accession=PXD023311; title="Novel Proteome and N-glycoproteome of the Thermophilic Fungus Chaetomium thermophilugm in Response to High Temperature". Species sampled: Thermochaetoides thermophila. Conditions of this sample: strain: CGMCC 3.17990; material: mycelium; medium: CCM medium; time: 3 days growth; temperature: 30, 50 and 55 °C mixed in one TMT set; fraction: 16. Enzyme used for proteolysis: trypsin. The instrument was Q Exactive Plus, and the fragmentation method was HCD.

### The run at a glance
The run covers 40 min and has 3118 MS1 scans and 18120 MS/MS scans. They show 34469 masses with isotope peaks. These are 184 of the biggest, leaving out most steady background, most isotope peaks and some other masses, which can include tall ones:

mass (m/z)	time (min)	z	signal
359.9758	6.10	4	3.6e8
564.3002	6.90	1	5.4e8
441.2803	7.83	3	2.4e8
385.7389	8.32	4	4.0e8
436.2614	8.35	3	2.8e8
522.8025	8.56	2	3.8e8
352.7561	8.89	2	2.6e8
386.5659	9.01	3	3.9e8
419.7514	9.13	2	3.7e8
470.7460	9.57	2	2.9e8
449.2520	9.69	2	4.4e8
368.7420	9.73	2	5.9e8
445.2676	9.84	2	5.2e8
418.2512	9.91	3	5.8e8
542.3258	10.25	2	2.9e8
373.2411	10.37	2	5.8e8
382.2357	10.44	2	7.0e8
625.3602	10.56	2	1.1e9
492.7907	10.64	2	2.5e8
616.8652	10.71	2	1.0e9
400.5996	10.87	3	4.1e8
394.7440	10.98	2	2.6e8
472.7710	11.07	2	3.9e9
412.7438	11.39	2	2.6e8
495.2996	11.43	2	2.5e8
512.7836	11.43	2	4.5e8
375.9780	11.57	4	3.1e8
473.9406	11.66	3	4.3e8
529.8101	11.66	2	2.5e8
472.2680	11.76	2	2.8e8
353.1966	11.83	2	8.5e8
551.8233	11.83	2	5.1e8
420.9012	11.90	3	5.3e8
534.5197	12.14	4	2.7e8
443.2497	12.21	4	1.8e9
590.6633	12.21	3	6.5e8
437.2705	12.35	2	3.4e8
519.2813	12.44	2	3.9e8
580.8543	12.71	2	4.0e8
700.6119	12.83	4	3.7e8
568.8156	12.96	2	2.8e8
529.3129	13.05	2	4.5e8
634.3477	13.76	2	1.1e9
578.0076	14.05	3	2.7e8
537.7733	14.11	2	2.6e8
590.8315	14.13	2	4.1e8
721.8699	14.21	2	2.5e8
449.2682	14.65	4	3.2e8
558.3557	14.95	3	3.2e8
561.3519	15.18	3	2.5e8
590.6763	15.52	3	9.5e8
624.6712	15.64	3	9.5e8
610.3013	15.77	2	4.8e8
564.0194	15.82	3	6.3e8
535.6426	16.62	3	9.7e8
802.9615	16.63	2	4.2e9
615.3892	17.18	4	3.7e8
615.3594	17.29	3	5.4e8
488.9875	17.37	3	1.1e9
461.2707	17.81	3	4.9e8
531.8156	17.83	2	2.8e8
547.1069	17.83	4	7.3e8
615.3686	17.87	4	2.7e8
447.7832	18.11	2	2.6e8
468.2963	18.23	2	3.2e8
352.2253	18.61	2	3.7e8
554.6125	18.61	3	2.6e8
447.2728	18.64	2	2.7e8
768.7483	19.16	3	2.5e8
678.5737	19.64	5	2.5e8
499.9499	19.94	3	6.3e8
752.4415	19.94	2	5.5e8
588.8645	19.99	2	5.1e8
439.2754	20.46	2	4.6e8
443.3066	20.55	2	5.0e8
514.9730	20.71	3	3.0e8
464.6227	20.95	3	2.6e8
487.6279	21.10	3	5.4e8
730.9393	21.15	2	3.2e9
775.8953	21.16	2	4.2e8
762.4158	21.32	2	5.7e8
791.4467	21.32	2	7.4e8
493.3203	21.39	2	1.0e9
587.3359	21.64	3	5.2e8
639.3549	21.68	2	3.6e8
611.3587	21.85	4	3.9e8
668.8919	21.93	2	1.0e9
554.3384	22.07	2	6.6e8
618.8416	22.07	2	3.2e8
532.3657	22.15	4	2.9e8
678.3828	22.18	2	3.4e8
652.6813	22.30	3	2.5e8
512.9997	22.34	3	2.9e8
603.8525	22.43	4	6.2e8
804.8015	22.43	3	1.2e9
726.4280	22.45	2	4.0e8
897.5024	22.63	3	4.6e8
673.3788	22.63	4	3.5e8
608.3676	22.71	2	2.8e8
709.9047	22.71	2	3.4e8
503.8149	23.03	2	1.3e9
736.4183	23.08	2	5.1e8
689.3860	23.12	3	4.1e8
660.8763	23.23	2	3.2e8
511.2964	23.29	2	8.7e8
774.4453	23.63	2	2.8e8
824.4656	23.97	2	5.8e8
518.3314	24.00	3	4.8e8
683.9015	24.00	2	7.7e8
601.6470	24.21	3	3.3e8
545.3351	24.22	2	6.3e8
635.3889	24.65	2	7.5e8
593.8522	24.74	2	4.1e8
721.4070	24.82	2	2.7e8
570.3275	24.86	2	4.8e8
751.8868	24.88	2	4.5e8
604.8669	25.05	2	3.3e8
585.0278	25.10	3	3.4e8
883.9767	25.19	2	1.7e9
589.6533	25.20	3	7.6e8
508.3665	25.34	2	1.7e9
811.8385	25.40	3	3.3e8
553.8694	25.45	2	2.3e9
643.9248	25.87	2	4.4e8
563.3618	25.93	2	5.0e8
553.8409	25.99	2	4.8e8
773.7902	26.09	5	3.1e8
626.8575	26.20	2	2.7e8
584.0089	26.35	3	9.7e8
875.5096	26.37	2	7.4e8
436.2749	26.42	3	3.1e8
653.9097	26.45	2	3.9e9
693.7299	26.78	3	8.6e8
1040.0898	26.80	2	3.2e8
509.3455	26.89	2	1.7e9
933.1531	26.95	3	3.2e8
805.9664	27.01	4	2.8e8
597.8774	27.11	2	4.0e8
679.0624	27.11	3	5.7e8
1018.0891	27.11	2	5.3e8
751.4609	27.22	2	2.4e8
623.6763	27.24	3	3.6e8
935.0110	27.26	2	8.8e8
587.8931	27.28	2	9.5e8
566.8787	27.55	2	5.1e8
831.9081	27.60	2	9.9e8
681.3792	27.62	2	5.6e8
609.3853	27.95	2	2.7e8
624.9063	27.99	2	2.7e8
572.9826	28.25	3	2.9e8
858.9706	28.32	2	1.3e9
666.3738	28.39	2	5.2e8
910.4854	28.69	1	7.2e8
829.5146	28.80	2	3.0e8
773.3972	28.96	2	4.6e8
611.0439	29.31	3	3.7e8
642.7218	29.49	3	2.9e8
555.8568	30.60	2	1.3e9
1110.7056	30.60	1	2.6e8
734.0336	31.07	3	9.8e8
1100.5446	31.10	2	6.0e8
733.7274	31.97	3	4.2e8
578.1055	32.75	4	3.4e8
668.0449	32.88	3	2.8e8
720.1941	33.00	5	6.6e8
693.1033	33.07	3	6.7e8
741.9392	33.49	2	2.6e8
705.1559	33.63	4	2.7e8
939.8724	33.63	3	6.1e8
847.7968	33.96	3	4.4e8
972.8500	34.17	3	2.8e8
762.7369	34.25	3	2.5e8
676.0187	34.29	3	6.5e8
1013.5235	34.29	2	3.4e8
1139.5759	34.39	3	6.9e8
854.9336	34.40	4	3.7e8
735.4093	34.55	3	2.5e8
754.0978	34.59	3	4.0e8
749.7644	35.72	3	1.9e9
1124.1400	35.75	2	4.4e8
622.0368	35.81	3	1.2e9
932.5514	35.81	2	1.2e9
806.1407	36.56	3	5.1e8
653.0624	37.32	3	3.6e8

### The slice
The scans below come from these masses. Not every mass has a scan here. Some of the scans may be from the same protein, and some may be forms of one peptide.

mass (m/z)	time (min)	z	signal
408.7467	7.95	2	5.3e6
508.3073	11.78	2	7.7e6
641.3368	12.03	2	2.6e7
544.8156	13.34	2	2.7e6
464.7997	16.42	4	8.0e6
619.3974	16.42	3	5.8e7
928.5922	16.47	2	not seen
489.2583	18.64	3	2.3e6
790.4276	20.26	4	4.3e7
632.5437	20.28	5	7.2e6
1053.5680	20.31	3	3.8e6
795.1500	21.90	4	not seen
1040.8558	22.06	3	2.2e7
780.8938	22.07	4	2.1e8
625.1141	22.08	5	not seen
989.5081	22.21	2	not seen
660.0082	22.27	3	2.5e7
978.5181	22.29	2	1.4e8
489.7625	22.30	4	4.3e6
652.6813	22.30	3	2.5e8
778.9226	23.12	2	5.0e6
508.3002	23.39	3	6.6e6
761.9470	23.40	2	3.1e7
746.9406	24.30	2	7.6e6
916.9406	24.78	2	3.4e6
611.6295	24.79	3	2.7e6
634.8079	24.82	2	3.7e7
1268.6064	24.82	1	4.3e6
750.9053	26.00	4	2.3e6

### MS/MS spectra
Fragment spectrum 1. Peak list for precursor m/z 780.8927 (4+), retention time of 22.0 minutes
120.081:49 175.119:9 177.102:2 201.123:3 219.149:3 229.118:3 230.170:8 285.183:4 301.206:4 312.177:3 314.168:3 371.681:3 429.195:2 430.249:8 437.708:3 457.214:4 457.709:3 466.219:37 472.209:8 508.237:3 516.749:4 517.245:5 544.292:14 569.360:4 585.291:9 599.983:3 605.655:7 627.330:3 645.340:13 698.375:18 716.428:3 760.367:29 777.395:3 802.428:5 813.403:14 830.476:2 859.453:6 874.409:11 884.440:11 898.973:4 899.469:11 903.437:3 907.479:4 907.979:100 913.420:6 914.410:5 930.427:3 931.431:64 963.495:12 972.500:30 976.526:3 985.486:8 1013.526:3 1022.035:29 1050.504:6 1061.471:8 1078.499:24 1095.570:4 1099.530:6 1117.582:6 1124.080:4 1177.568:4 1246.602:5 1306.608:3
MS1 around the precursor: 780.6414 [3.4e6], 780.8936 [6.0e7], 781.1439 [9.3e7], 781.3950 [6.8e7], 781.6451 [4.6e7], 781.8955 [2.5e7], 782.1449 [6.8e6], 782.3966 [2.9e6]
Proposed sequence: [+229.1629]-AENTDNGFVEPNK[+229.1629]FNTADIIC[+57.0215]HR
Probability: 0.99
Protein: lytic cellulose monooxygenase (C4-dehydrogenating) (CTHT_0025030, G0S5P8, Chaetomium thermophilum)
Assigned peaks: y1 at 175.119 | y2 at 312.177 | y3 at 472.209 | y4 at 585.291 | y5 at 698.375 | y6 at 813.403 | y7 at 884.440 | y8 at 985.486 | y9 at 1099.530 | y10 at 1246.602 | y11++ at 802.428 | y12++ at 859.453 | y13++ at 907.979 | y13+++ at 605.655 | y14++ at 972.500 | y15++ at 1022.035 | y16++ at 1095.570 | y17++ at 1124.080 | b1 at 301.206 | b2 at 430.249 | b3 at 544.292 | b4 at 645.340 | b5 at 760.367 | b6 at 874.409 | b7 at 931.431 | b8 at 1078.499 | b9 at 1177.568 | b10 at 1306.608 | y13-H2O++ at 898.973 | y13-NH3++ at 899.469 | y14-H2O++ at 963.495 | y15-NH3++ at 1013.526 | b4-H2O at 627.330 | b7-H2O at 913.420 | b7-NH3 at 914.410 | b8-NH3 at 1061.471 | a7 at 903.437 | a8 at 1050.504 | int VE-CO at 201.123 | int VE at 229.118 | int PNK[+229.1629] at 569.360 | int PNK[+229.1629]F at 716.428 | int PNK[+229.1629]FN at 830.476 | immonium F at 120.081 | tag ion at 230.170

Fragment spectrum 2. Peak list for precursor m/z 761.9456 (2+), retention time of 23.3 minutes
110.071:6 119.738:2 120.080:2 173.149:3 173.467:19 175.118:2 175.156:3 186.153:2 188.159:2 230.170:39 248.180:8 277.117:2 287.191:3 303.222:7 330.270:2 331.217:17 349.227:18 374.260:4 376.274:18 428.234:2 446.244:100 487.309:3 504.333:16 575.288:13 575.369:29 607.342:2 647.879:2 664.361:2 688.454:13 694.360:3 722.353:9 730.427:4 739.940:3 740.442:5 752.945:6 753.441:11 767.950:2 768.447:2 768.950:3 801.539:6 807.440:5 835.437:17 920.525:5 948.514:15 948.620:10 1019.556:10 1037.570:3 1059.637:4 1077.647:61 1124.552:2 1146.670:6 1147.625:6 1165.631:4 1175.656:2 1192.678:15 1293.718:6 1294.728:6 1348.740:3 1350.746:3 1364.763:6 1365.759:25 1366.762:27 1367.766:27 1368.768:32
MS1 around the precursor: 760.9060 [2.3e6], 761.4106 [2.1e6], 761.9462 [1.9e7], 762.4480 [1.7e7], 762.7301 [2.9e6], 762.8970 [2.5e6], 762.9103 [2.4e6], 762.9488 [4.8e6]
Proposed sequence: [+229.1629]-TN[+0.9840]EFLIAQK[+229.1629]
Probability: 0.99
Protein: Cytochrome c oxidase polypeptide V (CTHT_0001220, G0RZ05, Chaetomium thermophilum)
Assigned peaks: y1 at 376.274 | y2 at 504.333 | y3 at 575.369 | y4 at 688.454 | y5 at 801.539 | y7 at 1077.647 | y8 at 1192.678 | b1 at 331.217 | b2 at 446.244 | b3 at 575.288 | b4 at 722.353 | b5 at 835.437 | b6 at 948.514 | b7 at 1019.556 | b8 at 1147.625 | y2-NH3 at 487.309 | y7-H2O at 1059.637 | y8-NH3 at 1175.656 | b2-H2O at 428.234 | a1 at 303.222 | a4 at 694.360 | a5 at 807.440 | a6 at 920.525 | parent-H2O++ at 752.945 | int EF at 277.117 | immonium F at 120.080 | tag ion at 230.170 | parent-H2O++ iso1 at 753.441

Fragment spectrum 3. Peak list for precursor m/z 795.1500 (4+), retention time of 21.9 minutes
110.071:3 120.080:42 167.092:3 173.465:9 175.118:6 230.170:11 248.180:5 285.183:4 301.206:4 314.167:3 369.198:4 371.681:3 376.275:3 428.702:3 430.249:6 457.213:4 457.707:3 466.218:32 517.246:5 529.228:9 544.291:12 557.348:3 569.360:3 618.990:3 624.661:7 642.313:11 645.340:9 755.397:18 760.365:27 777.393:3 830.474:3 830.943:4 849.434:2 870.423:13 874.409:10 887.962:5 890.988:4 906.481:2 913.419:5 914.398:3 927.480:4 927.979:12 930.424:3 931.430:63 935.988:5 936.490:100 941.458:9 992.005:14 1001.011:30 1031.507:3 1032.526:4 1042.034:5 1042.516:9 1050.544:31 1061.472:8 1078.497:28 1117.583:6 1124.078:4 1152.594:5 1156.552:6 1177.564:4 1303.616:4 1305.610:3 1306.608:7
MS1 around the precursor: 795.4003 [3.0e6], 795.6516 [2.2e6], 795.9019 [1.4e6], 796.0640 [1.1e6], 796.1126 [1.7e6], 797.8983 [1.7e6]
Against scan 1, the neutral mass is about 57.03 Da heavier. The peaks in common include scan 1's b4, b5, b6, b7, b8, b9, b10 and y1. Shifted by that mass: that scan's y2 to 369.198, y3 to 529.228, y4 to 642.313, y5 to 755.397, y6 to 870.423.
Proposed sequence: [+229.1629]-AENTDNGFVEPNK[+229.1629]FNTADIIC[+57.0215]H[+57.0215]R
Probability: 0.90
Protein: lytic cellulose monooxygenase (C4-dehydrogenating) (CTHT_0025030, G0S5P8, Chaetomium thermophilum)
Assigned peaks: y1 at 175.118 | y2 at 369.198 | y3 at 529.228 | y4 at 642.313 | y5 at 755.397 | y6 at 870.423 | y7 at 941.458 | y8 at 1042.516 | y9 at 1156.552 | y10 at 1303.616 | y11++ at 830.943 | y12++ at 887.962 | y13++ at 936.490 | y13+++ at 624.661 | y14++ at 1001.011 | y15++ at 1050.544 | y16++ at 1124.078 | y17++ at 1152.594 | b1 at 301.206 | b2 at 430.249 | b3 at 544.291 | b4 at 645.340 | b5 at 760.365 | b6 at 874.409 | b7 at 931.430 | b8 at 1078.497 | b9 at 1177.564 | b10 at 1306.608 | y13-H2O++ at 927.480 | y13-NH3++ at 927.979 | y14-H2O++ at 992.005 | y15-NH3++ at 1042.034 | b7-H2O at 913.419 | b7-NH3 at 914.398 | b8-NH3 at 1061.472 | int PNK[+229.1629] at 569.360 | int PNK[+229.1629]FN at 830.474 | immonium H at 110.071 | immonium F at 120.080 | tag ion at 230.170

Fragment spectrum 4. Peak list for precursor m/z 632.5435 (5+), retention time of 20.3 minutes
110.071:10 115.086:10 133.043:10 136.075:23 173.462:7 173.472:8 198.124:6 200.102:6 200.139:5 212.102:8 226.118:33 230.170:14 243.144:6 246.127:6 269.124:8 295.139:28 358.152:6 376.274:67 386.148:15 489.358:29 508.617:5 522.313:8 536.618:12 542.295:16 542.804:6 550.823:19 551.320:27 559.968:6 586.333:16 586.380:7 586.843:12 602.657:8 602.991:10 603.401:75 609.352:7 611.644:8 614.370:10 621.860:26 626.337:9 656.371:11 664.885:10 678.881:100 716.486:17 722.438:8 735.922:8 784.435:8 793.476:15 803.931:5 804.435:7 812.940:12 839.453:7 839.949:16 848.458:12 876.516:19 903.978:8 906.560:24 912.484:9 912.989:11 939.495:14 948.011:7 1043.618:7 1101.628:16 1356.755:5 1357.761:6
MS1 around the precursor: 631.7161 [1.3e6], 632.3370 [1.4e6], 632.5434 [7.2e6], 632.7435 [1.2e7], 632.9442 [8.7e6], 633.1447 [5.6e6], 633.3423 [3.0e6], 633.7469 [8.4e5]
Proposed sequence: [+229.1629]-HEIIALHGAANPNGAQAYPQC[+57.0215]INIK[+229.1629]
Probability: 0.99
Protein: lytic cellulose monooxygenase (C4-dehydrogenating) (CTHT_0025030, G0S5P8, Chaetomium thermophilum)
Assigned peaks: y1 at 376.274 | y2 at 489.358 | y3 at 603.401 | y4 at 716.486 | y5 at 876.516 | y7 at 1101.628 | y7++ at 551.320 | b3 at 609.352 | b4 at 722.438 | b5 at 793.476 | b6 at 906.560 | b7 at 1043.618 | b7++ at 522.313 | b8++ at 550.823 | b10++ at 621.860 | b11 at 1356.755 | b11++ at 678.881 | b13++ at 784.435 | b14++ at 812.940 | b14+++ at 542.295 | b15++ at 848.458 | b16++ at 912.484 | b17++ at 948.011 | y3-NH3 at 586.380 | y7-NH3++ at 542.804 | b14-H2O++ at 803.931 | b15-H2O++ at 839.453 | b15-NH3++ at 839.949 | b16-NH3++ at 903.978 | b17-NH3++ at 939.495 | int PQ-CO at 198.124 | int AQ at 200.102 | int NP at 212.102 | int PQ at 226.118 | int PNG at 269.124 | int PQC[+57.0215] at 386.148 | immonium H at 110.071 | immonium C(cam) at 133.043 | immonium Y at 136.075 | tag ion at 230.170 | b14-H2O++ iso1 at 804.435 | b16++ iso1 at 912.989 | b11 iso1 at 1357.761

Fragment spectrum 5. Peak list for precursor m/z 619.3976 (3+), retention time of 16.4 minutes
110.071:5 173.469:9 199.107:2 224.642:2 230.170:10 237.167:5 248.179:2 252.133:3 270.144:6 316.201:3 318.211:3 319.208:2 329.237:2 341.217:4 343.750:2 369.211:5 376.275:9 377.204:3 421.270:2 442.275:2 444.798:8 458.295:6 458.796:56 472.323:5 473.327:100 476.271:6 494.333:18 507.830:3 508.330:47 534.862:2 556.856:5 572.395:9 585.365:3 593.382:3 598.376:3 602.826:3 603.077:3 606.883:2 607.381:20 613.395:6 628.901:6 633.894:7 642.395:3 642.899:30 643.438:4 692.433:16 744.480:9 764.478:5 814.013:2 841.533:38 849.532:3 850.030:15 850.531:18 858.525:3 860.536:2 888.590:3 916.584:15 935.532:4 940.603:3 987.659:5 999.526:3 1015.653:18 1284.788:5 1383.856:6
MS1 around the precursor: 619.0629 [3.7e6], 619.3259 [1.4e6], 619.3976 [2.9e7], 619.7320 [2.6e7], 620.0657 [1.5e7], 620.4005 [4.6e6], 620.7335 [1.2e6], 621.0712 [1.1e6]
Proposed sequence: [+229.1629]-VK[+229.1629]TEVPTAVPK[+229.1629]
Probability: 0.99
Protein: Mitochondrial inner membrane protein oxa1-like protein (CTHT_0069130, G0SH89, Chaetomium thermophilum)
Assigned peaks: y1 at 376.275 | y2 at 473.327 | y2++ at 237.167 | y3 at 572.395 | y4 at 643.438 | y5 at 744.480 | y6 at 841.533 | y6++ at 421.270 | y7 at 940.603 | y10++ at 764.478 | b1 at 329.237 | b2++ at 343.750 | b4 at 916.584 | b4++ at 458.796 | b5 at 1015.653 | b5++ at 508.330 | b6++ at 556.856 | b7++ at 607.381 | b8 at 1284.788 | b8++ at 642.899 | b9 at 1383.856 | b9++ at 692.433 | b7-H2O++ at 598.376 | b8-H2O++ at 633.894 | a4 at 888.590 | a5 at 987.659 | parent-H2O+++ at 613.395 | int PT at 199.107 | int PTA-H2O at 252.133 | int PTA at 270.144 | int VPTA at 369.211 | tag ion at 230.170

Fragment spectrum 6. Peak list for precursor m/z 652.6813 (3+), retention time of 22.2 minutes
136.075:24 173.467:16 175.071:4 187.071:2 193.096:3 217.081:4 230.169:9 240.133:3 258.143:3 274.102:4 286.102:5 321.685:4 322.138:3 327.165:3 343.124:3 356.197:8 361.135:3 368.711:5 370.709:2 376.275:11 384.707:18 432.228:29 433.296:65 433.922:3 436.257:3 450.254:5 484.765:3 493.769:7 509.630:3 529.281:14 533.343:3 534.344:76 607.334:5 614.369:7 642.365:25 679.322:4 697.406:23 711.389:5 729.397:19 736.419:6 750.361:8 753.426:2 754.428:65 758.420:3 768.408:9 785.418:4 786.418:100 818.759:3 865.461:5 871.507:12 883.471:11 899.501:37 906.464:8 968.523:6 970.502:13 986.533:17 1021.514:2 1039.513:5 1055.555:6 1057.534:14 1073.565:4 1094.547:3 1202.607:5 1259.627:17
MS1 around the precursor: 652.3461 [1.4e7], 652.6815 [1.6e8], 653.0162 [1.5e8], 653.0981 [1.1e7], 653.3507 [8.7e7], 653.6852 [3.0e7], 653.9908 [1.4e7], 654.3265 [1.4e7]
Proposed sequence: [+229.1629]-SDPLSGISSEGYTGK[+229.1629]
Probability: 0.99
Protein: Cytochrome c oxidase polypeptide V (CTHT_0001220, G0RZ05, Chaetomium thermophilum)
Assigned peaks: y1 at 376.275 | y2 at 433.296 | y3 at 534.344 | y4 at 697.406 | y5 at 754.428 | y6 at 883.471 | y7 at 970.502 | y8 at 1057.534 | b2 at 432.228 | b3 at 529.281 | b4 at 642.365 | b5 at 729.397 | b6 at 786.418 | b7 at 899.501 | b8 at 986.533 | b9 at 1073.565 | b10 at 1202.607 | b11 at 1259.627 | y5-H2O at 736.419 | y5-H2O++ at 368.711 | y6-H2O at 865.461 | b5-H2O at 711.389 | b6-H2O at 768.408 | b8-H2O at 968.523 | b9-H2O at 1055.555 | a4 at 614.369 | a6 at 758.420 | a7 at 871.507 | int SS at 175.071 | int EG at 187.071 | int SE at 217.081 | int LSG-H2O at 240.133 | int LSG at 258.143 | int SEG at 274.102 | int GYT at 322.138 | int SSEG at 361.135 | immonium Y at 136.075 | tag ion at 230.169

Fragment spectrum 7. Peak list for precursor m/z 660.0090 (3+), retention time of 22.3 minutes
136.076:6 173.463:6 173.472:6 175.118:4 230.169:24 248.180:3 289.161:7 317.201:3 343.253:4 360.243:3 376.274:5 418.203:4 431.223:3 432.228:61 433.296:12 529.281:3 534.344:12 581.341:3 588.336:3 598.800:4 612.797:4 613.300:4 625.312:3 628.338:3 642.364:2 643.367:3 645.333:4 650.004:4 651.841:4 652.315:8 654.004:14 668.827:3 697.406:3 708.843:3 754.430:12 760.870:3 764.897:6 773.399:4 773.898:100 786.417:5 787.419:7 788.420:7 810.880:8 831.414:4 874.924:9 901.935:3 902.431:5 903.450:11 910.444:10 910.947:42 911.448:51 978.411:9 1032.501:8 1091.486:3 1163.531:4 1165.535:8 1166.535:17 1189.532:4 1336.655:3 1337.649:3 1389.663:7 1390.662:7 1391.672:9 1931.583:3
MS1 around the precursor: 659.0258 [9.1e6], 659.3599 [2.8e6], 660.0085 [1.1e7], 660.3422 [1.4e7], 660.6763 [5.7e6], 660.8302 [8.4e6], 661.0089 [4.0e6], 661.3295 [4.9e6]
Against scan 6, this peptide measures about 21.98 Da heavier. Recurring here: that scan's b3, b4, b6, y1, y2, y3, y4 and y5.
Proposed sequence: [+229.1629]-SDPLSGISSEGYTGK[+229.1629] with a sodium ion in place of a proton (+21.982 Da); the site is not settled
Probability: 0.90
Protein: Cytochrome c oxidase polypeptide V (CTHT_0001220, G0RZ05, Chaetomium thermophilum)
Assigned peaks: y1 at 376.274 | y2 at 433.296 | y3 at 534.344 | y4 at 697.406 | y5 at 754.430 | y10++ at 625.312 | y11 at 1336.655 | y11++ at 668.827 | y13++ at 773.898 | y14++ at 831.414 | b1 at 317.201 | b2 at 432.228 | b3 at 529.281 | b4 at 642.364 | b6 at 786.417 | y13-H2O++ at 764.897 | parent-H2O+++ at 654.004 | immonium Y at 136.076 | tag ion at 230.169 | y11 iso1 at 1337.649

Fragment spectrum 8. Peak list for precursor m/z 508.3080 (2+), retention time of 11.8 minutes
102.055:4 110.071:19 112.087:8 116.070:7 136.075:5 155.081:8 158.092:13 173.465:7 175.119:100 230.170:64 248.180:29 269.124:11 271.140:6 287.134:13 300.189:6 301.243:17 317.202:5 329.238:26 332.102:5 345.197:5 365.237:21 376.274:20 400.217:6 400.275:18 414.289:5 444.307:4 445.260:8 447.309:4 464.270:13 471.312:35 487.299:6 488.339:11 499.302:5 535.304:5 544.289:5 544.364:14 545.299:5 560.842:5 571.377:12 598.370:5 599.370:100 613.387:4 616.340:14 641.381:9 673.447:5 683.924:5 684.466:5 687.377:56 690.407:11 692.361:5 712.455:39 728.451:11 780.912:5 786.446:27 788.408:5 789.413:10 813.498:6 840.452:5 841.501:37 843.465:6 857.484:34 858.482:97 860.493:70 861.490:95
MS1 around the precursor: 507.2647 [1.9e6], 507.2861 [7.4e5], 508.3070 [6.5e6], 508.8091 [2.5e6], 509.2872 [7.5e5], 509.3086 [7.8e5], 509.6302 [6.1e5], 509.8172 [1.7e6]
Proposed sequence: [+229.1629]-VAAQIER
Probability: 0.85
Alternatives: [+229.1629]-VAAQLER, 0.10
Protein: Short-chain dehydrogenase/reductase-like protein (CTHT_0004550, G0RXW7, Chaetomium thermophilum)
Assigned peaks (first sequence): y1 at 175.119 | y4 at 545.299 | y5 at 616.340 | y6 at 687.377 | b1 at 329.238 | b2 at 400.275 | b3 at 471.312 | b4 at 599.370 | b5 at 712.455 | b6 at 841.501 | y1-NH3 at 158.092 | y2-NH3 at 287.134 | y3-NH3 at 400.217 | a1 at 301.243 | a4 at 571.377 | a6 at 813.498 | parent-H2O++ at 499.302 | int AAQ at 271.140 | immonium E at 102.055 | immonium R-NH3 at 112.087 | tag ion at 230.170

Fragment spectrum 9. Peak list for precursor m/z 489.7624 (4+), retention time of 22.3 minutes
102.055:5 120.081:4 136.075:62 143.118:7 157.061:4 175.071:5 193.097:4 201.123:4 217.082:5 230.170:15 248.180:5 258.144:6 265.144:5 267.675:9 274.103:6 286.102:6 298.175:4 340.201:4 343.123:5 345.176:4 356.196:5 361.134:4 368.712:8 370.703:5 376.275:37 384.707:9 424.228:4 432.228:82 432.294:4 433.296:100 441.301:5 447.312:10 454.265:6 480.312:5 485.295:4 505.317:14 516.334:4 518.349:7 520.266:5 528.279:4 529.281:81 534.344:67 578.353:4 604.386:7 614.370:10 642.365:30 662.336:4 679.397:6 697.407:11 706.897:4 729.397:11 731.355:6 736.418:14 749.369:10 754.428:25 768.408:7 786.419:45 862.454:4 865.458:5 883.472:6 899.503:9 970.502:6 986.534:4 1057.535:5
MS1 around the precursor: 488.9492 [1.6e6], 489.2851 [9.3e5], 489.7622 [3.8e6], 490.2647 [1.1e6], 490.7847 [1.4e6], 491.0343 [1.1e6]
The same neutral mass as scan 6, at another charge and at about the same time. The peaks in common include that scan's y1, y2, y3, y4, y5, y6, y7 and y8.
Proposed sequence: [+229.1629]-SDPLSGISSEGYTGK[+229.1629]
Probability: 0.99
Protein: Cytochrome c oxidase polypeptide V (CTHT_0001220, G0RZ05, Chaetomium thermophilum)
Assigned peaks: y1 at 376.275 | y2 at 433.296 | y3 at 534.344 | y3++ at 267.675 | y4 at 697.407 | y5 at 754.428 | y6 at 883.472 | y7 at 970.502 | y8 at 1057.535 | b2 at 432.228 | b3 at 529.281 | b4 at 642.365 | b5 at 729.397 | b6 at 786.419 | b7 at 899.503 | b8 at 986.534 | y3-H2O at 516.334 | y4-H2O at 679.397 | y4-H2O++ at 340.201 | y5-H2O at 736.418 | y5-H2O++ at 368.712 | y6-H2O at 865.458 | y8-H2O++ at 520.266 | b6-H2O at 768.408 | a4 at 614.370 | int SS-H2O at 157.061 | int SS at 175.071 | int LS at 201.123 | int SE at 217.082 | int LSG at 258.144 | int SEG at 274.103 | int PLS at 298.175 | int SGIS at 345.176 | int SSEG at 361.134 | immonium E at 102.055 | immonium Y at 136.075 | tag ion at 230.170

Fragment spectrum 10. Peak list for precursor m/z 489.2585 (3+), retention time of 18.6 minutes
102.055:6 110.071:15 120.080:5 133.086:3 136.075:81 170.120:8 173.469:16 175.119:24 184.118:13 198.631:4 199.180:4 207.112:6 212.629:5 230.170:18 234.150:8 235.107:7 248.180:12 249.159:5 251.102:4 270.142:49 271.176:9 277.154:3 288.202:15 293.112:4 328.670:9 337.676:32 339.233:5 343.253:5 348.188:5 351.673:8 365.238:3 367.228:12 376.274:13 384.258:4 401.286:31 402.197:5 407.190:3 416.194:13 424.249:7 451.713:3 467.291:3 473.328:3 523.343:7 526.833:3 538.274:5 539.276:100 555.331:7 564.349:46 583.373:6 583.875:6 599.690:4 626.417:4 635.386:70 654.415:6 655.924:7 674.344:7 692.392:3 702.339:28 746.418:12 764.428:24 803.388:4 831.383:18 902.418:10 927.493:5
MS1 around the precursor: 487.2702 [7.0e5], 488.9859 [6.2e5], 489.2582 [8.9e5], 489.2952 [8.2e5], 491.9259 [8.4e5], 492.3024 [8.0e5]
Proposed sequence: [+229.1629]-HGDYEAYLIR
Probability: 0.99
Protein: Uncharacterized protein (CTHT_0071690, G0SFQ1, Chaetomium thermophilum)
Assigned peaks: y1 at 175.119 | y2 at 288.202 | y3 at 401.286 | y4 at 564.349 | y5 at 635.386 | y6 at 764.428 | y7 at 927.493 | b1 at 367.228 | b1++ at 184.118 | b2 at 424.249 | b2++ at 212.629 | b3 at 539.276 | b3++ at 270.142 | b4 at 702.339 | b4++ at 351.673 | b5 at 831.383 | b5++ at 416.194 | b6 at 902.418 | b6++ at 451.713 | y2-NH3 at 271.176 | y3-NH3 at 384.258 | y6-H2O at 746.418 | b5-H2O++ at 407.190 | a1 at 339.233 | a4 at 674.344 | a5 at 803.388 | int AY-CO at 207.112 | int AY at 235.107 | int YL-CO at 249.159 | int YL at 277.154 | int YE at 293.112 | int AYL at 348.188 | immonium E at 102.055 | immonium H at 110.071 | immonium Y at 136.075 | tag ion at 230.170

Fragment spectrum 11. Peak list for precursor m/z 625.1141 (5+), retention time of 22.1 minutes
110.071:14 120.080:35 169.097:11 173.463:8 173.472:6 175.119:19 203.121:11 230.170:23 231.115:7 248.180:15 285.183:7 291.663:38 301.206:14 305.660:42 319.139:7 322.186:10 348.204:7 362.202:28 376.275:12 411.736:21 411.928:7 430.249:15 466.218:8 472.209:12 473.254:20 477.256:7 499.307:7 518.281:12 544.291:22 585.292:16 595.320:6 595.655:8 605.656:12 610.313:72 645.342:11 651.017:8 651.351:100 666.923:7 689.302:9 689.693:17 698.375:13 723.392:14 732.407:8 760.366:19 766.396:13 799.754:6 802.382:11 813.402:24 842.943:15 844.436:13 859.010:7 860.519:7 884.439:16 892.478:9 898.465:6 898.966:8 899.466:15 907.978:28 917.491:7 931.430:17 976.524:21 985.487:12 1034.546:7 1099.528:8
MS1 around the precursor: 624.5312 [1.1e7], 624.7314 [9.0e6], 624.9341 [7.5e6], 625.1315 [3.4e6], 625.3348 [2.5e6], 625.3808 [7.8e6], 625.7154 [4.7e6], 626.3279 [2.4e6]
Proposed sequence: [+229.1629]-AENTDNGFVEPNK[+229.1629]FNTADIIC[+57.0215]HR isolated at M+1
Probability: 0.90
Protein: lytic cellulose monooxygenase (C4-dehydrogenating) (CTHT_0025030, G0S5P8, Chaetomium thermophilum)
Assigned peaks: y1 at 175.119 | y3 at 472.209 | y4 at 585.292 | y5 at 698.375 | y6 at 813.402 | y7 at 884.439 | y8 at 985.487 | y9 at 1099.528 | y13++ at 907.978 | y13+++ at 605.656 | b1 at 301.206 | b2 at 430.249 | b3 at 544.291 | b4 at 645.342 | b5 at 760.366 | b7 at 931.430 | y13-H2O++ at 898.966 | y13-NH3++ at 899.466 | int NGF at 319.139 | immonium H at 110.071 | immonium F at 120.080 | tag ion at 230.170

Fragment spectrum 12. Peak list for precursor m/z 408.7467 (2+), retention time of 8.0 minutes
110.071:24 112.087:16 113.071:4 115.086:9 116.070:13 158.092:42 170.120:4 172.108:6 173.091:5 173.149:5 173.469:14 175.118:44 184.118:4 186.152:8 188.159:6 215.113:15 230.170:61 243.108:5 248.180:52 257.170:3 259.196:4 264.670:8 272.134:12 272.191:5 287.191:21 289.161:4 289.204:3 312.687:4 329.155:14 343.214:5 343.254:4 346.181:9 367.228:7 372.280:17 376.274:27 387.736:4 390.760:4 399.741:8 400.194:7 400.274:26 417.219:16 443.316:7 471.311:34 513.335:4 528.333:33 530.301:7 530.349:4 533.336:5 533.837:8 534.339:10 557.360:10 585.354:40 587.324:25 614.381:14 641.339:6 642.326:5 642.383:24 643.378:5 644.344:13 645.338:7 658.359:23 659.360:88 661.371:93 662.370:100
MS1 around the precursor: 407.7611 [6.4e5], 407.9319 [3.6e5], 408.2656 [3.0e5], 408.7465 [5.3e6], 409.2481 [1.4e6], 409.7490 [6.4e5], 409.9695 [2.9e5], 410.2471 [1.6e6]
Proposed sequence: [+229.1629]-GLAGGGR
Probability: 0.99
Protein: Small ribosomal subunit protein uS7m (CTHT_0042390, G0SAI3, Chaetomium thermophilum)
Assigned peaks: y1 at 175.118 | y3 at 289.161 | y4 at 346.181 | y5 at 417.219 | y6 at 530.301 | b1 at 287.191 | b2 at 400.274 | b3 at 471.311 | b4 at 528.333 | b5 at 585.354 | y1-NH3 at 158.092 | y2-NH3 at 215.113 | y3-NH3 at 272.134 | y4-NH3 at 329.155 | y5-NH3 at 400.194 | a1 at 259.196 | a2 at 372.280 | a3 at 443.316 | a5 at 557.360 | parent-H2O++ at 399.741 | int AGGG at 243.108 | immonium R-NH3 at 112.087 | tag ion at 230.170

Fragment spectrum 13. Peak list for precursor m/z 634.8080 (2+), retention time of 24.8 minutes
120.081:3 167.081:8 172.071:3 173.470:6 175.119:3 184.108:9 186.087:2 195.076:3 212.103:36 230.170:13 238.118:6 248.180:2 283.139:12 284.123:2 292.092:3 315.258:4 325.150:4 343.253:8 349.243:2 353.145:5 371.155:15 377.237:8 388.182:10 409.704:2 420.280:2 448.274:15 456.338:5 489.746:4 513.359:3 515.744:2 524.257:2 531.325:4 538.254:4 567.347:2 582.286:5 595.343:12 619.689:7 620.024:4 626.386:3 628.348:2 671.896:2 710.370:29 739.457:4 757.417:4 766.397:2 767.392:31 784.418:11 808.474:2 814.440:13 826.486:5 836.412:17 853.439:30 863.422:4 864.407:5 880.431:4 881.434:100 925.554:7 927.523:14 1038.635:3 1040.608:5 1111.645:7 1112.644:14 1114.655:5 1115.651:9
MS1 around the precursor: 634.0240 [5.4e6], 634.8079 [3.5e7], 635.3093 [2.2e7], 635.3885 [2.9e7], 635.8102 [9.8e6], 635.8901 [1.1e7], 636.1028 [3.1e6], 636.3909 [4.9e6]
Proposed sequence: [+229.1629]-FAFN[+0.9840]GNPNAS
Probability: 0.99
Protein: Alkaline protease-like protein (CTHT_0040330, G0S9Y5, Chaetomium thermophilum)
Assigned peaks: y4 at 388.182 | b1 at 377.237 | b2 at 448.274 | b3 at 595.343 | b4 at 710.370 | b5 at 767.392 | b6 at 881.434 | y4-NH3 at 371.155 | b6-H2O at 863.422 | b6-NH3 at 864.407 | a1 at 349.243 | a2 at 420.280 | a3 at 567.347 | a6 at 853.439 | int GN at 172.071 | int NP-CO at 184.108 | int NA at 186.087 | int NP at 212.103 | int PNA at 283.139 | immonium F at 120.081 | tag ion at 230.170

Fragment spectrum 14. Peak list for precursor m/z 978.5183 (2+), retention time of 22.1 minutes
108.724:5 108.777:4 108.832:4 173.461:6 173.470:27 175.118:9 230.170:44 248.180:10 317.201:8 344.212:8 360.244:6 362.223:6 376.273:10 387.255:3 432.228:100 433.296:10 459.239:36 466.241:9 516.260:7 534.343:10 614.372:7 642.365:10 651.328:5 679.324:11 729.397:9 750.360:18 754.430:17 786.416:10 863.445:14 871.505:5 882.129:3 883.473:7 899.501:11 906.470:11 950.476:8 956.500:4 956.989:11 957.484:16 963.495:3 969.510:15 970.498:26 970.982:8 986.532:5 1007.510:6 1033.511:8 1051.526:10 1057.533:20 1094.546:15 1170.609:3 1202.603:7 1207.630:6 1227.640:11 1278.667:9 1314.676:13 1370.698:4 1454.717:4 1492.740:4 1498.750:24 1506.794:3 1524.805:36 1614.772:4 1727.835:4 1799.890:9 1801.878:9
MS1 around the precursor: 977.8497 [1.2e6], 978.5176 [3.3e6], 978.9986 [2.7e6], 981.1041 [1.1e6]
The same neutral mass as scan 6, in a different charge state and at about the same time. The peaks in common include that scan's b10, y1, y2, y3, y5, y6, y7 and y8.
Proposed sequence: [+229.1629]-SDPLSGISSEGYTGK[+229.1629]
Probability: 0.99
Protein: Cytochrome c oxidase polypeptide V (CTHT_0001220, G0RZ05, Chaetomium thermophilum)
Assigned peaks: y1 at 376.273 | y2 at 433.296 | y3 at 534.343 | y5 at 754.430 | y6 at 883.473 | y7 at 970.498 | y8 at 1057.533 | y9 at 1170.609 | y10 at 1227.640 | y11 at 1314.676 | y13 at 1524.805 | b1 at 317.201 | b2 at 432.228 | b4 at 642.365 | b5 at 729.397 | b6 at 786.416 | b7 at 899.501 | b8 at 986.532 | b10 at 1202.603 | y13-H2O at 1506.794 | a4 at 614.372 | a7 at 871.505 | parent-H2O++ at 969.510 | tag ion at 230.170

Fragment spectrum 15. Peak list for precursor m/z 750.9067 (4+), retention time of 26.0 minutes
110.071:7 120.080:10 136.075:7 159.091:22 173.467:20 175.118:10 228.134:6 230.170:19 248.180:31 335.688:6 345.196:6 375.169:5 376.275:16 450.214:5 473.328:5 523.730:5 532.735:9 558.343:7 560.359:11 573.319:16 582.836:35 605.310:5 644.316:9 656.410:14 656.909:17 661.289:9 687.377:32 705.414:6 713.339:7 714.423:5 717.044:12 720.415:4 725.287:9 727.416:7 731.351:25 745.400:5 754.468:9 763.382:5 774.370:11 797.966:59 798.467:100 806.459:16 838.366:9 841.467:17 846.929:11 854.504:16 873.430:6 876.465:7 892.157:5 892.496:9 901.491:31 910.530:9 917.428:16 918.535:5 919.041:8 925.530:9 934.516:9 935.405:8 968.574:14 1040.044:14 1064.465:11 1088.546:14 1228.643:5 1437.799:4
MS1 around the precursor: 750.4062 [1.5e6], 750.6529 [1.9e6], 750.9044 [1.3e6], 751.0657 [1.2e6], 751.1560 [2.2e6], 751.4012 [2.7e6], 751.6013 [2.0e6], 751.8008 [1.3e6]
Proposed sequence: [+229.1629]-ENGNSWM[+15.9949]VQIPADLK[+229.1629]PGHYVLR isolated at M+2
Probability: 0.90
Protein: lytic cellulose monooxygenase (C4-dehydrogenating) (CTHT_0025030, G0S5P8, Chaetomium thermophilum)
Assigned peaks: y1 at 175.118 | y7 at 841.467 | y9++ at 656.410 | y12++ at 797.966 | y13++ at 854.504 | y14++ at 918.535 | b4 at 644.316 | b5 at 731.351 | b6 at 917.428 | b7 at 1064.465 | y5-NH3++ at 335.688 | y10-NH3++ at 705.414 | b5-H2O at 713.339 | int M[+15.9949]VQ at 375.169 | int PADLK[+229.1629] at 754.468 | immonium H at 110.071 | immonium Y at 136.075 | immonium W at 159.091 | tag ion at 230.170 | y9++ iso1 at 656.909 | y12++ iso1 at 798.467 | y14++ iso1 at 919.041

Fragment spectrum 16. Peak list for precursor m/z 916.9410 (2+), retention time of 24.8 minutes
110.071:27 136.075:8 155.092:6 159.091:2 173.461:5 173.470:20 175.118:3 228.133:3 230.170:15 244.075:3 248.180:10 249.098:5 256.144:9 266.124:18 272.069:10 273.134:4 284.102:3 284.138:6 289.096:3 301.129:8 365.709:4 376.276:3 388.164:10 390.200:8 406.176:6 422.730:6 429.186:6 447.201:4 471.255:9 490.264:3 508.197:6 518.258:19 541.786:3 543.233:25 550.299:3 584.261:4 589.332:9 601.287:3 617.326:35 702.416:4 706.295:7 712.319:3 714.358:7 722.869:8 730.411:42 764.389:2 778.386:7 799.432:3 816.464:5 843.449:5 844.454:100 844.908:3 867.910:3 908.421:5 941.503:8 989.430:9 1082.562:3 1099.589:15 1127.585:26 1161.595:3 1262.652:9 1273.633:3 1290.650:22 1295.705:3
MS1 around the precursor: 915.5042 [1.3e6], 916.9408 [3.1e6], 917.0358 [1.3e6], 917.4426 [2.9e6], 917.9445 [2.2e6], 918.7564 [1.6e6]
Proposed sequence: [+229.1629]-C[+57.0215]QVINPWYHQC[+57.0215]V
Probability: 0.99
Protein: lytic cellulose monooxygenase (C4-dehydrogenating) (CTHT_0025030, G0S5P8, Chaetomium thermophilum)
Assigned peaks: y3 at 406.176 | y4 at 543.233 | y5 at 706.295 | y7 at 989.430 | b1 at 390.200 | b2 at 518.258 | b3 at 617.326 | b4 at 730.411 | b5 at 844.454 | b6 at 941.503 | b7 at 1127.585 | b8 at 1290.650 | b9++ at 714.358 | b10++ at 778.386 | y3-H2O at 388.164 | b8-NH3 at 1273.633 | a2 at 490.264 | a3 at 589.332 | a4 at 702.416 | a5 at 816.464 | a7 at 1099.589 | a8 at 1262.652 | parent-NH3++ at 908.421 | int QV at 228.133 | int PW-CO at 256.144 | int HQ at 266.124 | int YH-CO at 273.134 | int PW at 284.138 | int QC[+57.0215] at 289.096 | int YH at 301.129 | int YHQ at 429.186 | int PWY at 447.201 | int PWYH at 584.261 | int PWYHQ at 712.319 | immonium H at 110.071 | immonium Y at 136.075 | immonium W at 159.091 | tag ion at 230.170

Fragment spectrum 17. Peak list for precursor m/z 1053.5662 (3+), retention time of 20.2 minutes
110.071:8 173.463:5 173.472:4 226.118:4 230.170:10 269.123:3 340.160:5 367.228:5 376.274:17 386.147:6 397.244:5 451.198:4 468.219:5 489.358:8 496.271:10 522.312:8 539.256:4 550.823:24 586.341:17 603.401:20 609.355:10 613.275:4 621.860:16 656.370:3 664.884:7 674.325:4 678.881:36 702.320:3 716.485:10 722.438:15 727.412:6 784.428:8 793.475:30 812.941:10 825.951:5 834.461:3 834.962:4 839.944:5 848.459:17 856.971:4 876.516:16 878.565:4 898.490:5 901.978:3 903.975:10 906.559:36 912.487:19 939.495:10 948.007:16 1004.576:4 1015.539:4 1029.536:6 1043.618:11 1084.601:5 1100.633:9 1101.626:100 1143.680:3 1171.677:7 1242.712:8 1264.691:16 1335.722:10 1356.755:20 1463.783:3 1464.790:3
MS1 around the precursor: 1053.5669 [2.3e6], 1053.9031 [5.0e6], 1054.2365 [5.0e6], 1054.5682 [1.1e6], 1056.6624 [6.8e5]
Same neutral mass as scan 4, in a different charge state and at about the same time. Shared peaks include scan 4's b16++, b17++, y1, y2, y3, y4, y5 and y7.
Proposed sequence: [+229.1629]-HEIIALHGAANPNGAQAYPQC[+57.0215]INIK[+229.1629]
Probability: 0.99
Protein: lytic cellulose monooxygenase (C4-dehydrogenating) (CTHT_0025030, G0S5P8, Chaetomium thermophilum)
Assigned peaks: y1 at 376.274 | y2 at 489.358 | y3 at 603.401 | y4 at 716.485 | y5 at 876.516 | y6 at 1004.576 | y7 at 1101.626 | y8 at 1264.691 | y9 at 1335.722 | y10 at 1463.783 | y14++ at 901.978 | b1 at 367.228 | b2 at 496.271 | b3 at 609.355 | b4 at 722.438 | b5 at 793.475 | b5++ at 397.244 | b6 at 906.559 | b7 at 1043.618 | b7++ at 522.312 | b8 at 1100.633 | b8++ at 550.823 | b9 at 1171.677 | b9++ at 586.341 | b10 at 1242.712 | b10++ at 621.860 | b11 at 1356.755 | b11++ at 678.881 | b12++ at 727.412 | b13++ at 784.428 | b14++ at 812.941 | b15++ at 848.459 | b16++ at 912.487 | b17++ at 948.007 | b18++ at 1029.536 | y7-NH3 at 1084.601 | b15-NH3++ at 839.944 | b16-NH3++ at 903.975 | b17-NH3++ at 939.495 | a6 at 878.565 | a9 at 1143.680 | int PQ at 226.118 | int PNG at 269.123 | int PNGA at 340.160 | int PQC[+57.0215] at 386.147 | int PNGAQ at 468.219 | int PNGAQA at 539.256 | int PQC[+57.0215]IN at 613.275 | immonium H at 110.071 | tag ion at 230.170 | y10 iso1 at 1464.790

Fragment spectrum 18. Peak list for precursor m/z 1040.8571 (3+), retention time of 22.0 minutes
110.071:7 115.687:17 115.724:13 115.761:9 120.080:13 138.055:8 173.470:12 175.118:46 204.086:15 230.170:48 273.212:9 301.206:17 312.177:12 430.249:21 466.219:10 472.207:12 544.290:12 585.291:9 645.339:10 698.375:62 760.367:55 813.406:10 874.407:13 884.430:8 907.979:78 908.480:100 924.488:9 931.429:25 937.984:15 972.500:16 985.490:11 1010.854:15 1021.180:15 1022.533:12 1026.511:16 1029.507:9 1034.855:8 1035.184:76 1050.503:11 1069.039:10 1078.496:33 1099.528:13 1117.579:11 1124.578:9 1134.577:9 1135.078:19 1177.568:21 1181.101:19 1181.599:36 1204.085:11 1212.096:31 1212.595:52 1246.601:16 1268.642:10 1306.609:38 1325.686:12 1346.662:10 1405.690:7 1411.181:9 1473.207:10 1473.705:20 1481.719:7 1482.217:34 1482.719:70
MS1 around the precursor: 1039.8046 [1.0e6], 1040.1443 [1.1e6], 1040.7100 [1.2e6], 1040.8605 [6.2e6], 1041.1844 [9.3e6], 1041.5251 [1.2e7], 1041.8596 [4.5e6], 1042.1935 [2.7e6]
The same neutral mass as scan 1, in a different charge state and at about the same time. The peaks in common include scan 1's y5, y6, y7, y8, y9, y10, y13++ and y14++.
Proposed sequence: [+229.1629]-AENTDNGFVEPNK[+229.1629]FNTADIIC[+57.0215]HR
Probability: 0.99
Protein: lytic cellulose monooxygenase (C4-dehydrogenating) (CTHT_0025030, G0S5P8, Chaetomium thermophilum)
Assigned peaks: y1 at 175.118 | y2 at 312.177 | y3 at 472.207 | y4 at 585.291 | y5 at 698.375 | y6 at 813.406 | y7 at 884.430 | y8 at 985.490 | y9 at 1099.528 | y10 at 1246.601 | y13++ at 907.979 | y14++ at 972.500 | y18++ at 1181.101 | b1 at 301.206 | b2 at 430.249 | b3 at 544.290 | b4 at 645.339 | b5 at 760.367 | b6 at 874.407 | b7 at 931.429 | b8 at 1078.496 | b9 at 1177.568 | b10 at 1306.609 | b13++ at 937.984 | b18++ at 1212.096 | b19++ at 1268.642 | a1 at 273.212 | a8 at 1050.503 | parent-H2O+++ at 1034.855 | parent-NH3+++ at 1035.184 | immonium H at 110.071 | immonium F at 120.080 | tag ion at 230.170 | y13++ iso1 at 908.480 | y18++ iso1 at 1181.599 | b18++ iso1 at 1212.595

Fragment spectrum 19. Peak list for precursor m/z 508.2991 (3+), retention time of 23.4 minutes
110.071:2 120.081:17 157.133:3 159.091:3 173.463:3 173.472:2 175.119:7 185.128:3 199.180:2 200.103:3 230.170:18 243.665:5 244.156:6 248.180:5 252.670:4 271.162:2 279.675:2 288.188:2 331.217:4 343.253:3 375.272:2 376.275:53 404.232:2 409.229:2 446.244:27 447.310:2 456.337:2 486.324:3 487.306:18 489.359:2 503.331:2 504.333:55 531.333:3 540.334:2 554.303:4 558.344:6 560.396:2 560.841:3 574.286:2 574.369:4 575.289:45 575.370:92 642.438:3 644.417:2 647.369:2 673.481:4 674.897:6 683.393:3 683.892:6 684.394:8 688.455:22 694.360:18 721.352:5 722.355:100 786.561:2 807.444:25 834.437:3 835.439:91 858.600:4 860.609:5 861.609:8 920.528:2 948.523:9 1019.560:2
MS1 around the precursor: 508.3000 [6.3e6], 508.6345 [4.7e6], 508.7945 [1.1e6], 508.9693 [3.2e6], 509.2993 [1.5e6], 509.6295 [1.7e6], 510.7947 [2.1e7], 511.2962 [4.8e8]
Same neutral mass as scan 2, at another charge and at about the same time. Shared peaks include scan 2's b4, b5, b6, b7, y1, y2, y3 and y4.
Proposed sequence: [+229.1629]-TN[+0.9840]EFLIAQK[+229.1629]
Probability: 0.99
Protein: Cytochrome c oxidase polypeptide V (CTHT_0001220, G0RZ05, Chaetomium thermophilum)
Assigned peaks: y1 at 376.275 | y2 at 504.333 | y2++ at 252.670 | y3 at 575.370 | y3++ at 288.188 | y4 at 688.455 | b1 at 331.217 | b2 at 446.244 | b3 at 575.289 | b4 at 722.355 | b5 at 835.439 | b6 at 948.523 | b7 at 1019.560 | y2-H2O at 486.324 | y2-NH3 at 487.306 | y2-NH3++ at 244.156 | y3-NH3 at 558.344 | y3-NH3++ at 279.675 | a4 at 694.360 | a5 at 807.444 | a6 at 920.528 | int IA-CO at 157.133 | int IA at 185.128 | int AQ at 200.103 | immonium F at 120.081 | tag ion at 230.170

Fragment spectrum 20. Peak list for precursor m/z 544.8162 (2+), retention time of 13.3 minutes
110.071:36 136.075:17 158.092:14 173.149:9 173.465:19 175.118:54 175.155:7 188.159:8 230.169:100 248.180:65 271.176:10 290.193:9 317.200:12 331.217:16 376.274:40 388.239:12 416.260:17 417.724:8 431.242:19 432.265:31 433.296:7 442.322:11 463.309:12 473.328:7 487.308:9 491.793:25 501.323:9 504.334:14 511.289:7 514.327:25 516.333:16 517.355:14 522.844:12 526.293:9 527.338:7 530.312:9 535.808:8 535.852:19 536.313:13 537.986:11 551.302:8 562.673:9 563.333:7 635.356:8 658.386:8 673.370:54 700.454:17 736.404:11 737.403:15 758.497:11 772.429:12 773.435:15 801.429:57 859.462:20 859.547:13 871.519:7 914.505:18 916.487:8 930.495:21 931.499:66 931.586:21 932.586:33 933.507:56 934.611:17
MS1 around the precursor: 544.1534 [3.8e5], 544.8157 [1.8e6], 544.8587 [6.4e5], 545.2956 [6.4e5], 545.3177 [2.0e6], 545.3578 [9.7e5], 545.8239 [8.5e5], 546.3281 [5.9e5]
Proposed sequence: [+229.1629]-SNIEQLR
Probability: 0.95
Protein: MOZ protein represents a chromatin-associated acetyltransferase (CTHT_0027070, G0S6W1, Chaetomium thermophilum)
Assigned peaks: y1 at 175.118 | y3 at 416.260 | y5 at 658.386 | y6 at 772.429 | b1 at 317.200 | b2 at 431.242 | b4 at 673.370 | b5 at 801.429 | b6 at 914.505 | y1-NH3 at 158.092 | y2-NH3 at 271.176 | a3 at 516.333 | a5 at 773.435 | parent-H2O++ at 535.808 | tag ion at 230.169

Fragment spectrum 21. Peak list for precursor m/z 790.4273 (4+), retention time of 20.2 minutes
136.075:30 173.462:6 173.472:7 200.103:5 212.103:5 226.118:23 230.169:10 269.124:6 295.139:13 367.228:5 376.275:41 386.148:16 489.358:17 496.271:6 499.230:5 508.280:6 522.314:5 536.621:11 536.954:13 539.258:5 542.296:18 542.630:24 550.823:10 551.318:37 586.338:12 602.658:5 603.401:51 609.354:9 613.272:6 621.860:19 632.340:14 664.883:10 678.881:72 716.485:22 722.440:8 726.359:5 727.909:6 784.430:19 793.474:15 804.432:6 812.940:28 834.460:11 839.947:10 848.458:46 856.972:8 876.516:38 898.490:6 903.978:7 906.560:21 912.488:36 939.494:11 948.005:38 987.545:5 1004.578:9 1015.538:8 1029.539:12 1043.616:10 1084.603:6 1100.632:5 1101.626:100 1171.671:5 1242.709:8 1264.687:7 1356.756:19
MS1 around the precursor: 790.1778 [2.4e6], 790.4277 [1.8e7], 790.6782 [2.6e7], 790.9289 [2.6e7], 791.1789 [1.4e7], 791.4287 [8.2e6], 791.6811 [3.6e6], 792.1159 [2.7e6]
The same neutral mass as scan 4, at another charge and at about the same time. Shared peaks include scan 4's b17++, y1, y2, y3, y4, y5, y7 and y7++.
Proposed sequence: [+229.1629]-HEIIALHGAANPNGAQAYPQC[+57.0215]INIK[+229.1629]
Probability: 0.99
Protein: lytic cellulose monooxygenase (C4-dehydrogenating) (CTHT_0025030, G0S5P8, Chaetomium thermophilum)
Assigned peaks: y1 at 376.275 | y2 at 489.358 | y3 at 603.401 | y4 at 716.485 | y5 at 876.516 | y6 at 1004.578 | y7 at 1101.626 | y7++ at 551.318 | y8 at 1264.687 | b1 at 367.228 | b2 at 496.271 | b3 at 609.354 | b4 at 722.440 | b5 at 793.474 | b6 at 906.560 | b7 at 1043.616 | b7++ at 522.314 | b8 at 1100.632 | b8++ at 550.823 | b9 at 1171.671 | b9++ at 586.338 | b10 at 1242.709 | b10++ at 621.860 | b11 at 1356.756 | b11++ at 678.881 | b13++ at 784.430 | b14++ at 812.940 | b14+++ at 542.296 | b15++ at 848.458 | b16++ at 912.488 | b17++ at 948.005 | b17+++ at 632.340 | b18++ at 1029.539 | y6-NH3 at 987.545 | y7-NH3 at 1084.603 | b14-NH3++ at 804.432 | b15-NH3++ at 839.947 | b16-NH3++ at 903.978 | b17-NH3++ at 939.494 | int AQ at 200.103 | int NP at 212.103 | int PQ at 226.118 | int PNG at 269.124 | int PQC[+57.0215] at 386.148 | int PQC[+57.0215]I at 499.230 | int PNGAQA at 539.258 | int PQC[+57.0215]IN at 613.272 | int PQC[+57.0215]INI at 726.359 | immonium Y at 136.075 | tag ion at 230.169 | b14+++ iso1 at 542.630

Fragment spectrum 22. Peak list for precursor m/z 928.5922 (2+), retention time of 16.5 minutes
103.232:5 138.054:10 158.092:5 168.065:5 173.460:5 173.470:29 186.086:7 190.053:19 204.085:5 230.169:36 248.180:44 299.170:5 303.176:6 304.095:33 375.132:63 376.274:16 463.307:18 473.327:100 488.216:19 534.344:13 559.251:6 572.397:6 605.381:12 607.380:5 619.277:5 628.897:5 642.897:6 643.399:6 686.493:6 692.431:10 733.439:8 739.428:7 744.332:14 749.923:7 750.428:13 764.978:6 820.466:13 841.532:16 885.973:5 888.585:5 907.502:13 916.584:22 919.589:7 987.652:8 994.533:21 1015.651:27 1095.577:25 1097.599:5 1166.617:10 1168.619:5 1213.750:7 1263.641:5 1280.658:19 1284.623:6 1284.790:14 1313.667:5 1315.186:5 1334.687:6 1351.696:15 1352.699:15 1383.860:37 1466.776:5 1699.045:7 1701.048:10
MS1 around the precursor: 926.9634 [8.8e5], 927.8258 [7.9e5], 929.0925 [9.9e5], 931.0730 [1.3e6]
Same neutral mass as scan 5, in a different charge state and at about the same time. Recurring here: scan 5's b8, b8++, b9, b9++, y1, y2, y3 and y6.
Proposed sequence: [+229.1629]-VK[+229.1629]TEVPTAVPK[+229.1629]
Probability: 0.99
Protein: Mitochondrial inner membrane protein oxa1-like protein (CTHT_0069130, G0SH89, Chaetomium thermophilum)
Assigned peaks: y1 at 376.274 | y2 at 473.327 | y3 at 572.397 | y6 at 841.532 | b2 at 686.493 | b4 at 916.584 | b5 at 1015.651 | b7 at 1213.750 | b7++ at 607.380 | b8 at 1284.790 | b8++ at 642.897 | b9 at 1383.860 | b9++ at 692.431 | a4 at 888.585 | a5 at 987.652 | parent-H2O++ at 919.589 | tag ion at 230.169 | b8++ iso1 at 643.399

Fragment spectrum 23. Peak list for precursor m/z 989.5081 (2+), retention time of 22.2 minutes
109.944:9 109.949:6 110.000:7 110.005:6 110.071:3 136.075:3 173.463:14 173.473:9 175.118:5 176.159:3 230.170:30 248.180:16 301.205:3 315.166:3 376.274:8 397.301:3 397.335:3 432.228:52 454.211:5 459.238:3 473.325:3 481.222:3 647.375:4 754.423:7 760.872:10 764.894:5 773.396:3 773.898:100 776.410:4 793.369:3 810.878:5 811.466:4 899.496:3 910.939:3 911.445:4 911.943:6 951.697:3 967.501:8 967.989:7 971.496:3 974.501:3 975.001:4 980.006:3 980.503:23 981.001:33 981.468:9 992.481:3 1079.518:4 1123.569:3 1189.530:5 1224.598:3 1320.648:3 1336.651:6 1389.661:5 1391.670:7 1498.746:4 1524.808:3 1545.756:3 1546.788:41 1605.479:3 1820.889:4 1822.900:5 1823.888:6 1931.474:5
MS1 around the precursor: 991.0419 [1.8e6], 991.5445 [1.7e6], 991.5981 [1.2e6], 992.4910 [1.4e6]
Proposed sequence: [+229.1629]-SDPLSGISSEGYTGK[+229.1629], carrying a sodium ion in place of a proton (+21.982 Da) at an undetermined site
Probability: 0.35
Protein: Cytochrome c oxidase polypeptide V (CTHT_0001220, G0RZ05, Chaetomium thermophilum), if the peptide is right
Assigned peaks: y1 at 376.274 | y5 at 754.423 | y7 at 992.481 | y8 at 1079.518 | y11 at 1336.651 | y13 at 1546.788 | y13++ at 773.898 | b2 at 432.228 | b7 at 899.496 | b10 at 1224.598 | y13-H2O++ at 764.894 | parent-H2O++ at 980.503 | parent-NH3++ at 981.001 | immonium Y at 136.075 | tag ion at 230.170

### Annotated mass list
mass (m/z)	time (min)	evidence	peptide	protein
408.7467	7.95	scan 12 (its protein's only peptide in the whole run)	[+229.1629]-GLAGGGR	Small ribosomal subunit protein uS7m (G0SAI3) (rests on one peptide)
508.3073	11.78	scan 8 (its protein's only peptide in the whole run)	[+229.1629]-VAAQIER	Short-chain dehydrogenase/reductase-like protein (G0RXW7) (rests on one peptide)
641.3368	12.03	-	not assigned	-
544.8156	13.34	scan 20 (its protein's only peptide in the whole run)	[+229.1629]-SNIEQLR	MOZ protein represents a chromatin-associated acetyltransferase (G0S6W1) (rests on one peptide)
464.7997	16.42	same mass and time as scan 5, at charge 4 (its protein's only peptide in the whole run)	[+229.1629]-VK[+229.1629]TEVPTAVPK[+229.1629]	Mitochondrial inner membrane protein oxa1-like protein (G0SH89) (rests on one peptide)
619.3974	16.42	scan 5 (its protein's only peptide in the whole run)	[+229.1629]-VK[+229.1629]TEVPTAVPK[+229.1629]	Mitochondrial inner membrane protein oxa1-like protein (G0SH89) (rests on one peptide)
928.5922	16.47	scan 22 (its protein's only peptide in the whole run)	[+229.1629]-VK[+229.1629]TEVPTAVPK[+229.1629]	Mitochondrial inner membrane protein oxa1-like protein (G0SH89) (rests on one peptide)
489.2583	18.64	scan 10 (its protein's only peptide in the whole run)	[+229.1629]-HGDYEAYLIR	Uncharacterized protein (G0SFQ1) (rests on one peptide)
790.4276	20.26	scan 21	[+229.1629]-HEIIALHGAANPNGAQAYPQC[+57.0215]INIK[+229.1629]	lytic cellulose monooxygenase (C4-dehydrogenating) (G0S5P8)
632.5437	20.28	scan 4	[+229.1629]-HEIIALHGAANPNGAQAYPQC[+57.0215]INIK[+229.1629]	lytic cellulose monooxygenase (C4-dehydrogenating) (G0S5P8)
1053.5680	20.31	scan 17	[+229.1629]-HEIIALHGAANPNGAQAYPQC[+57.0215]INIK[+229.1629]	lytic cellulose monooxygenase (C4-dehydrogenating) (G0S5P8)
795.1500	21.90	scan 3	[+229.1629]-AENTDNGFVEPNK[+229.1629]FNTADIIC[+57.0215]H[+57.0215]R	lytic cellulose monooxygenase (C4-dehydrogenating) (G0S5P8)
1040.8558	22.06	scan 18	[+229.1629]-AENTDNGFVEPNK[+229.1629]FNTADIIC[+57.0215]HR	lytic cellulose monooxygenase (C4-dehydrogenating) (G0S5P8)
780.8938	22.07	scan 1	[+229.1629]-AENTDNGFVEPNK[+229.1629]FNTADIIC[+57.0215]HR	lytic cellulose monooxygenase (C4-dehydrogenating) (G0S5P8)
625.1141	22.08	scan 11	[+229.1629]-AENTDNGFVEPNK[+229.1629]FNTADIIC[+57.0215]HR isolated at M+1	lytic cellulose monooxygenase (C4-dehydrogenating) (G0S5P8)
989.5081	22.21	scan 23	[+229.1629]-SDPLSGISSEGYTGK[+229.1629], carrying a sodium ion in place of a proton (+21.982 Da) at an undetermined site (only a guess)	Cytochrome c oxidase polypeptide V (G0RZ05), if the peptide is right
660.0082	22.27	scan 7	[+229.1629]-SDPLSGISSEGYTGK[+229.1629] plus a sodium ion in place of a proton (+21.982 Da), site not determined	Cytochrome c oxidase polypeptide V (G0RZ05)
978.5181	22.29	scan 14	[+229.1629]-SDPLSGISSEGYTGK[+229.1629]	Cytochrome c oxidase polypeptide V (G0RZ05)
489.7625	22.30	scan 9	[+229.1629]-SDPLSGISSEGYTGK[+229.1629]	Cytochrome c oxidase polypeptide V (G0RZ05)
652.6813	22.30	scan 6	[+229.1629]-SDPLSGISSEGYTGK[+229.1629]	Cytochrome c oxidase polypeptide V (G0RZ05)
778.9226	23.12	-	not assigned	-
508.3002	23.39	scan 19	[+229.1629]-TN[+0.9840]EFLIAQK[+229.1629]	Cytochrome c oxidase polypeptide V (G0RZ05)
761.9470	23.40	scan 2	[+229.1629]-TN[+0.9840]EFLIAQK[+229.1629]	Cytochrome c oxidase polypeptide V (G0RZ05)
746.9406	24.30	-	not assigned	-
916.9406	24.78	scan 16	[+229.1629]-C[+57.0215]QVINPWYHQC[+57.0215]V	lytic cellulose monooxygenase (C4-dehydrogenating) (G0S5P8)
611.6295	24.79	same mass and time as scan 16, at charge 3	[+229.1629]-C[+57.0215]QVINPWYHQC[+57.0215]V	lytic cellulose monooxygenase (C4-dehydrogenating) (G0S5P8)
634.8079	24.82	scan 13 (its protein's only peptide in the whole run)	[+229.1629]-FAFN[+0.9840]GNPNAS	Alkaline protease-like protein (G0S9Y5) (rests on one peptide)
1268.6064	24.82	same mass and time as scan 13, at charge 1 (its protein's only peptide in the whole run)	[+229.1629]-FAFN[+0.9840]GNPNAS	Alkaline protease-like protein (G0S9Y5) (rests on one peptide)
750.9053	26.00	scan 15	[+229.1629]-ENGNSWM[+15.9949]VQIPADLK[+229.1629]PGHYVLR isolated at M+2	lytic cellulose monooxygenase (C4-dehydrogenating) (G0S5P8)

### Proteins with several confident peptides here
- Scans 1, 3, 4, 11, 15, 16, 17, 18 and 21: 4 peptides of lytic cellulose monooxygenase (C4-dehydrogenating) (CTHT_0025030, G0S5P8, Chaetomium thermophilum). These scans cover residues 58-80, 156-202 and 335-346 of its 346 residues.
- Scans 2, 6, 7, 9, 14 and 19: 2 peptides of Cytochrome c oxidase polypeptide V (CTHT_0001220, G0RZ05, Chaetomium thermophilum). These scans cover residues 133-156 of its 166 residues. Scan 23 may belong here too.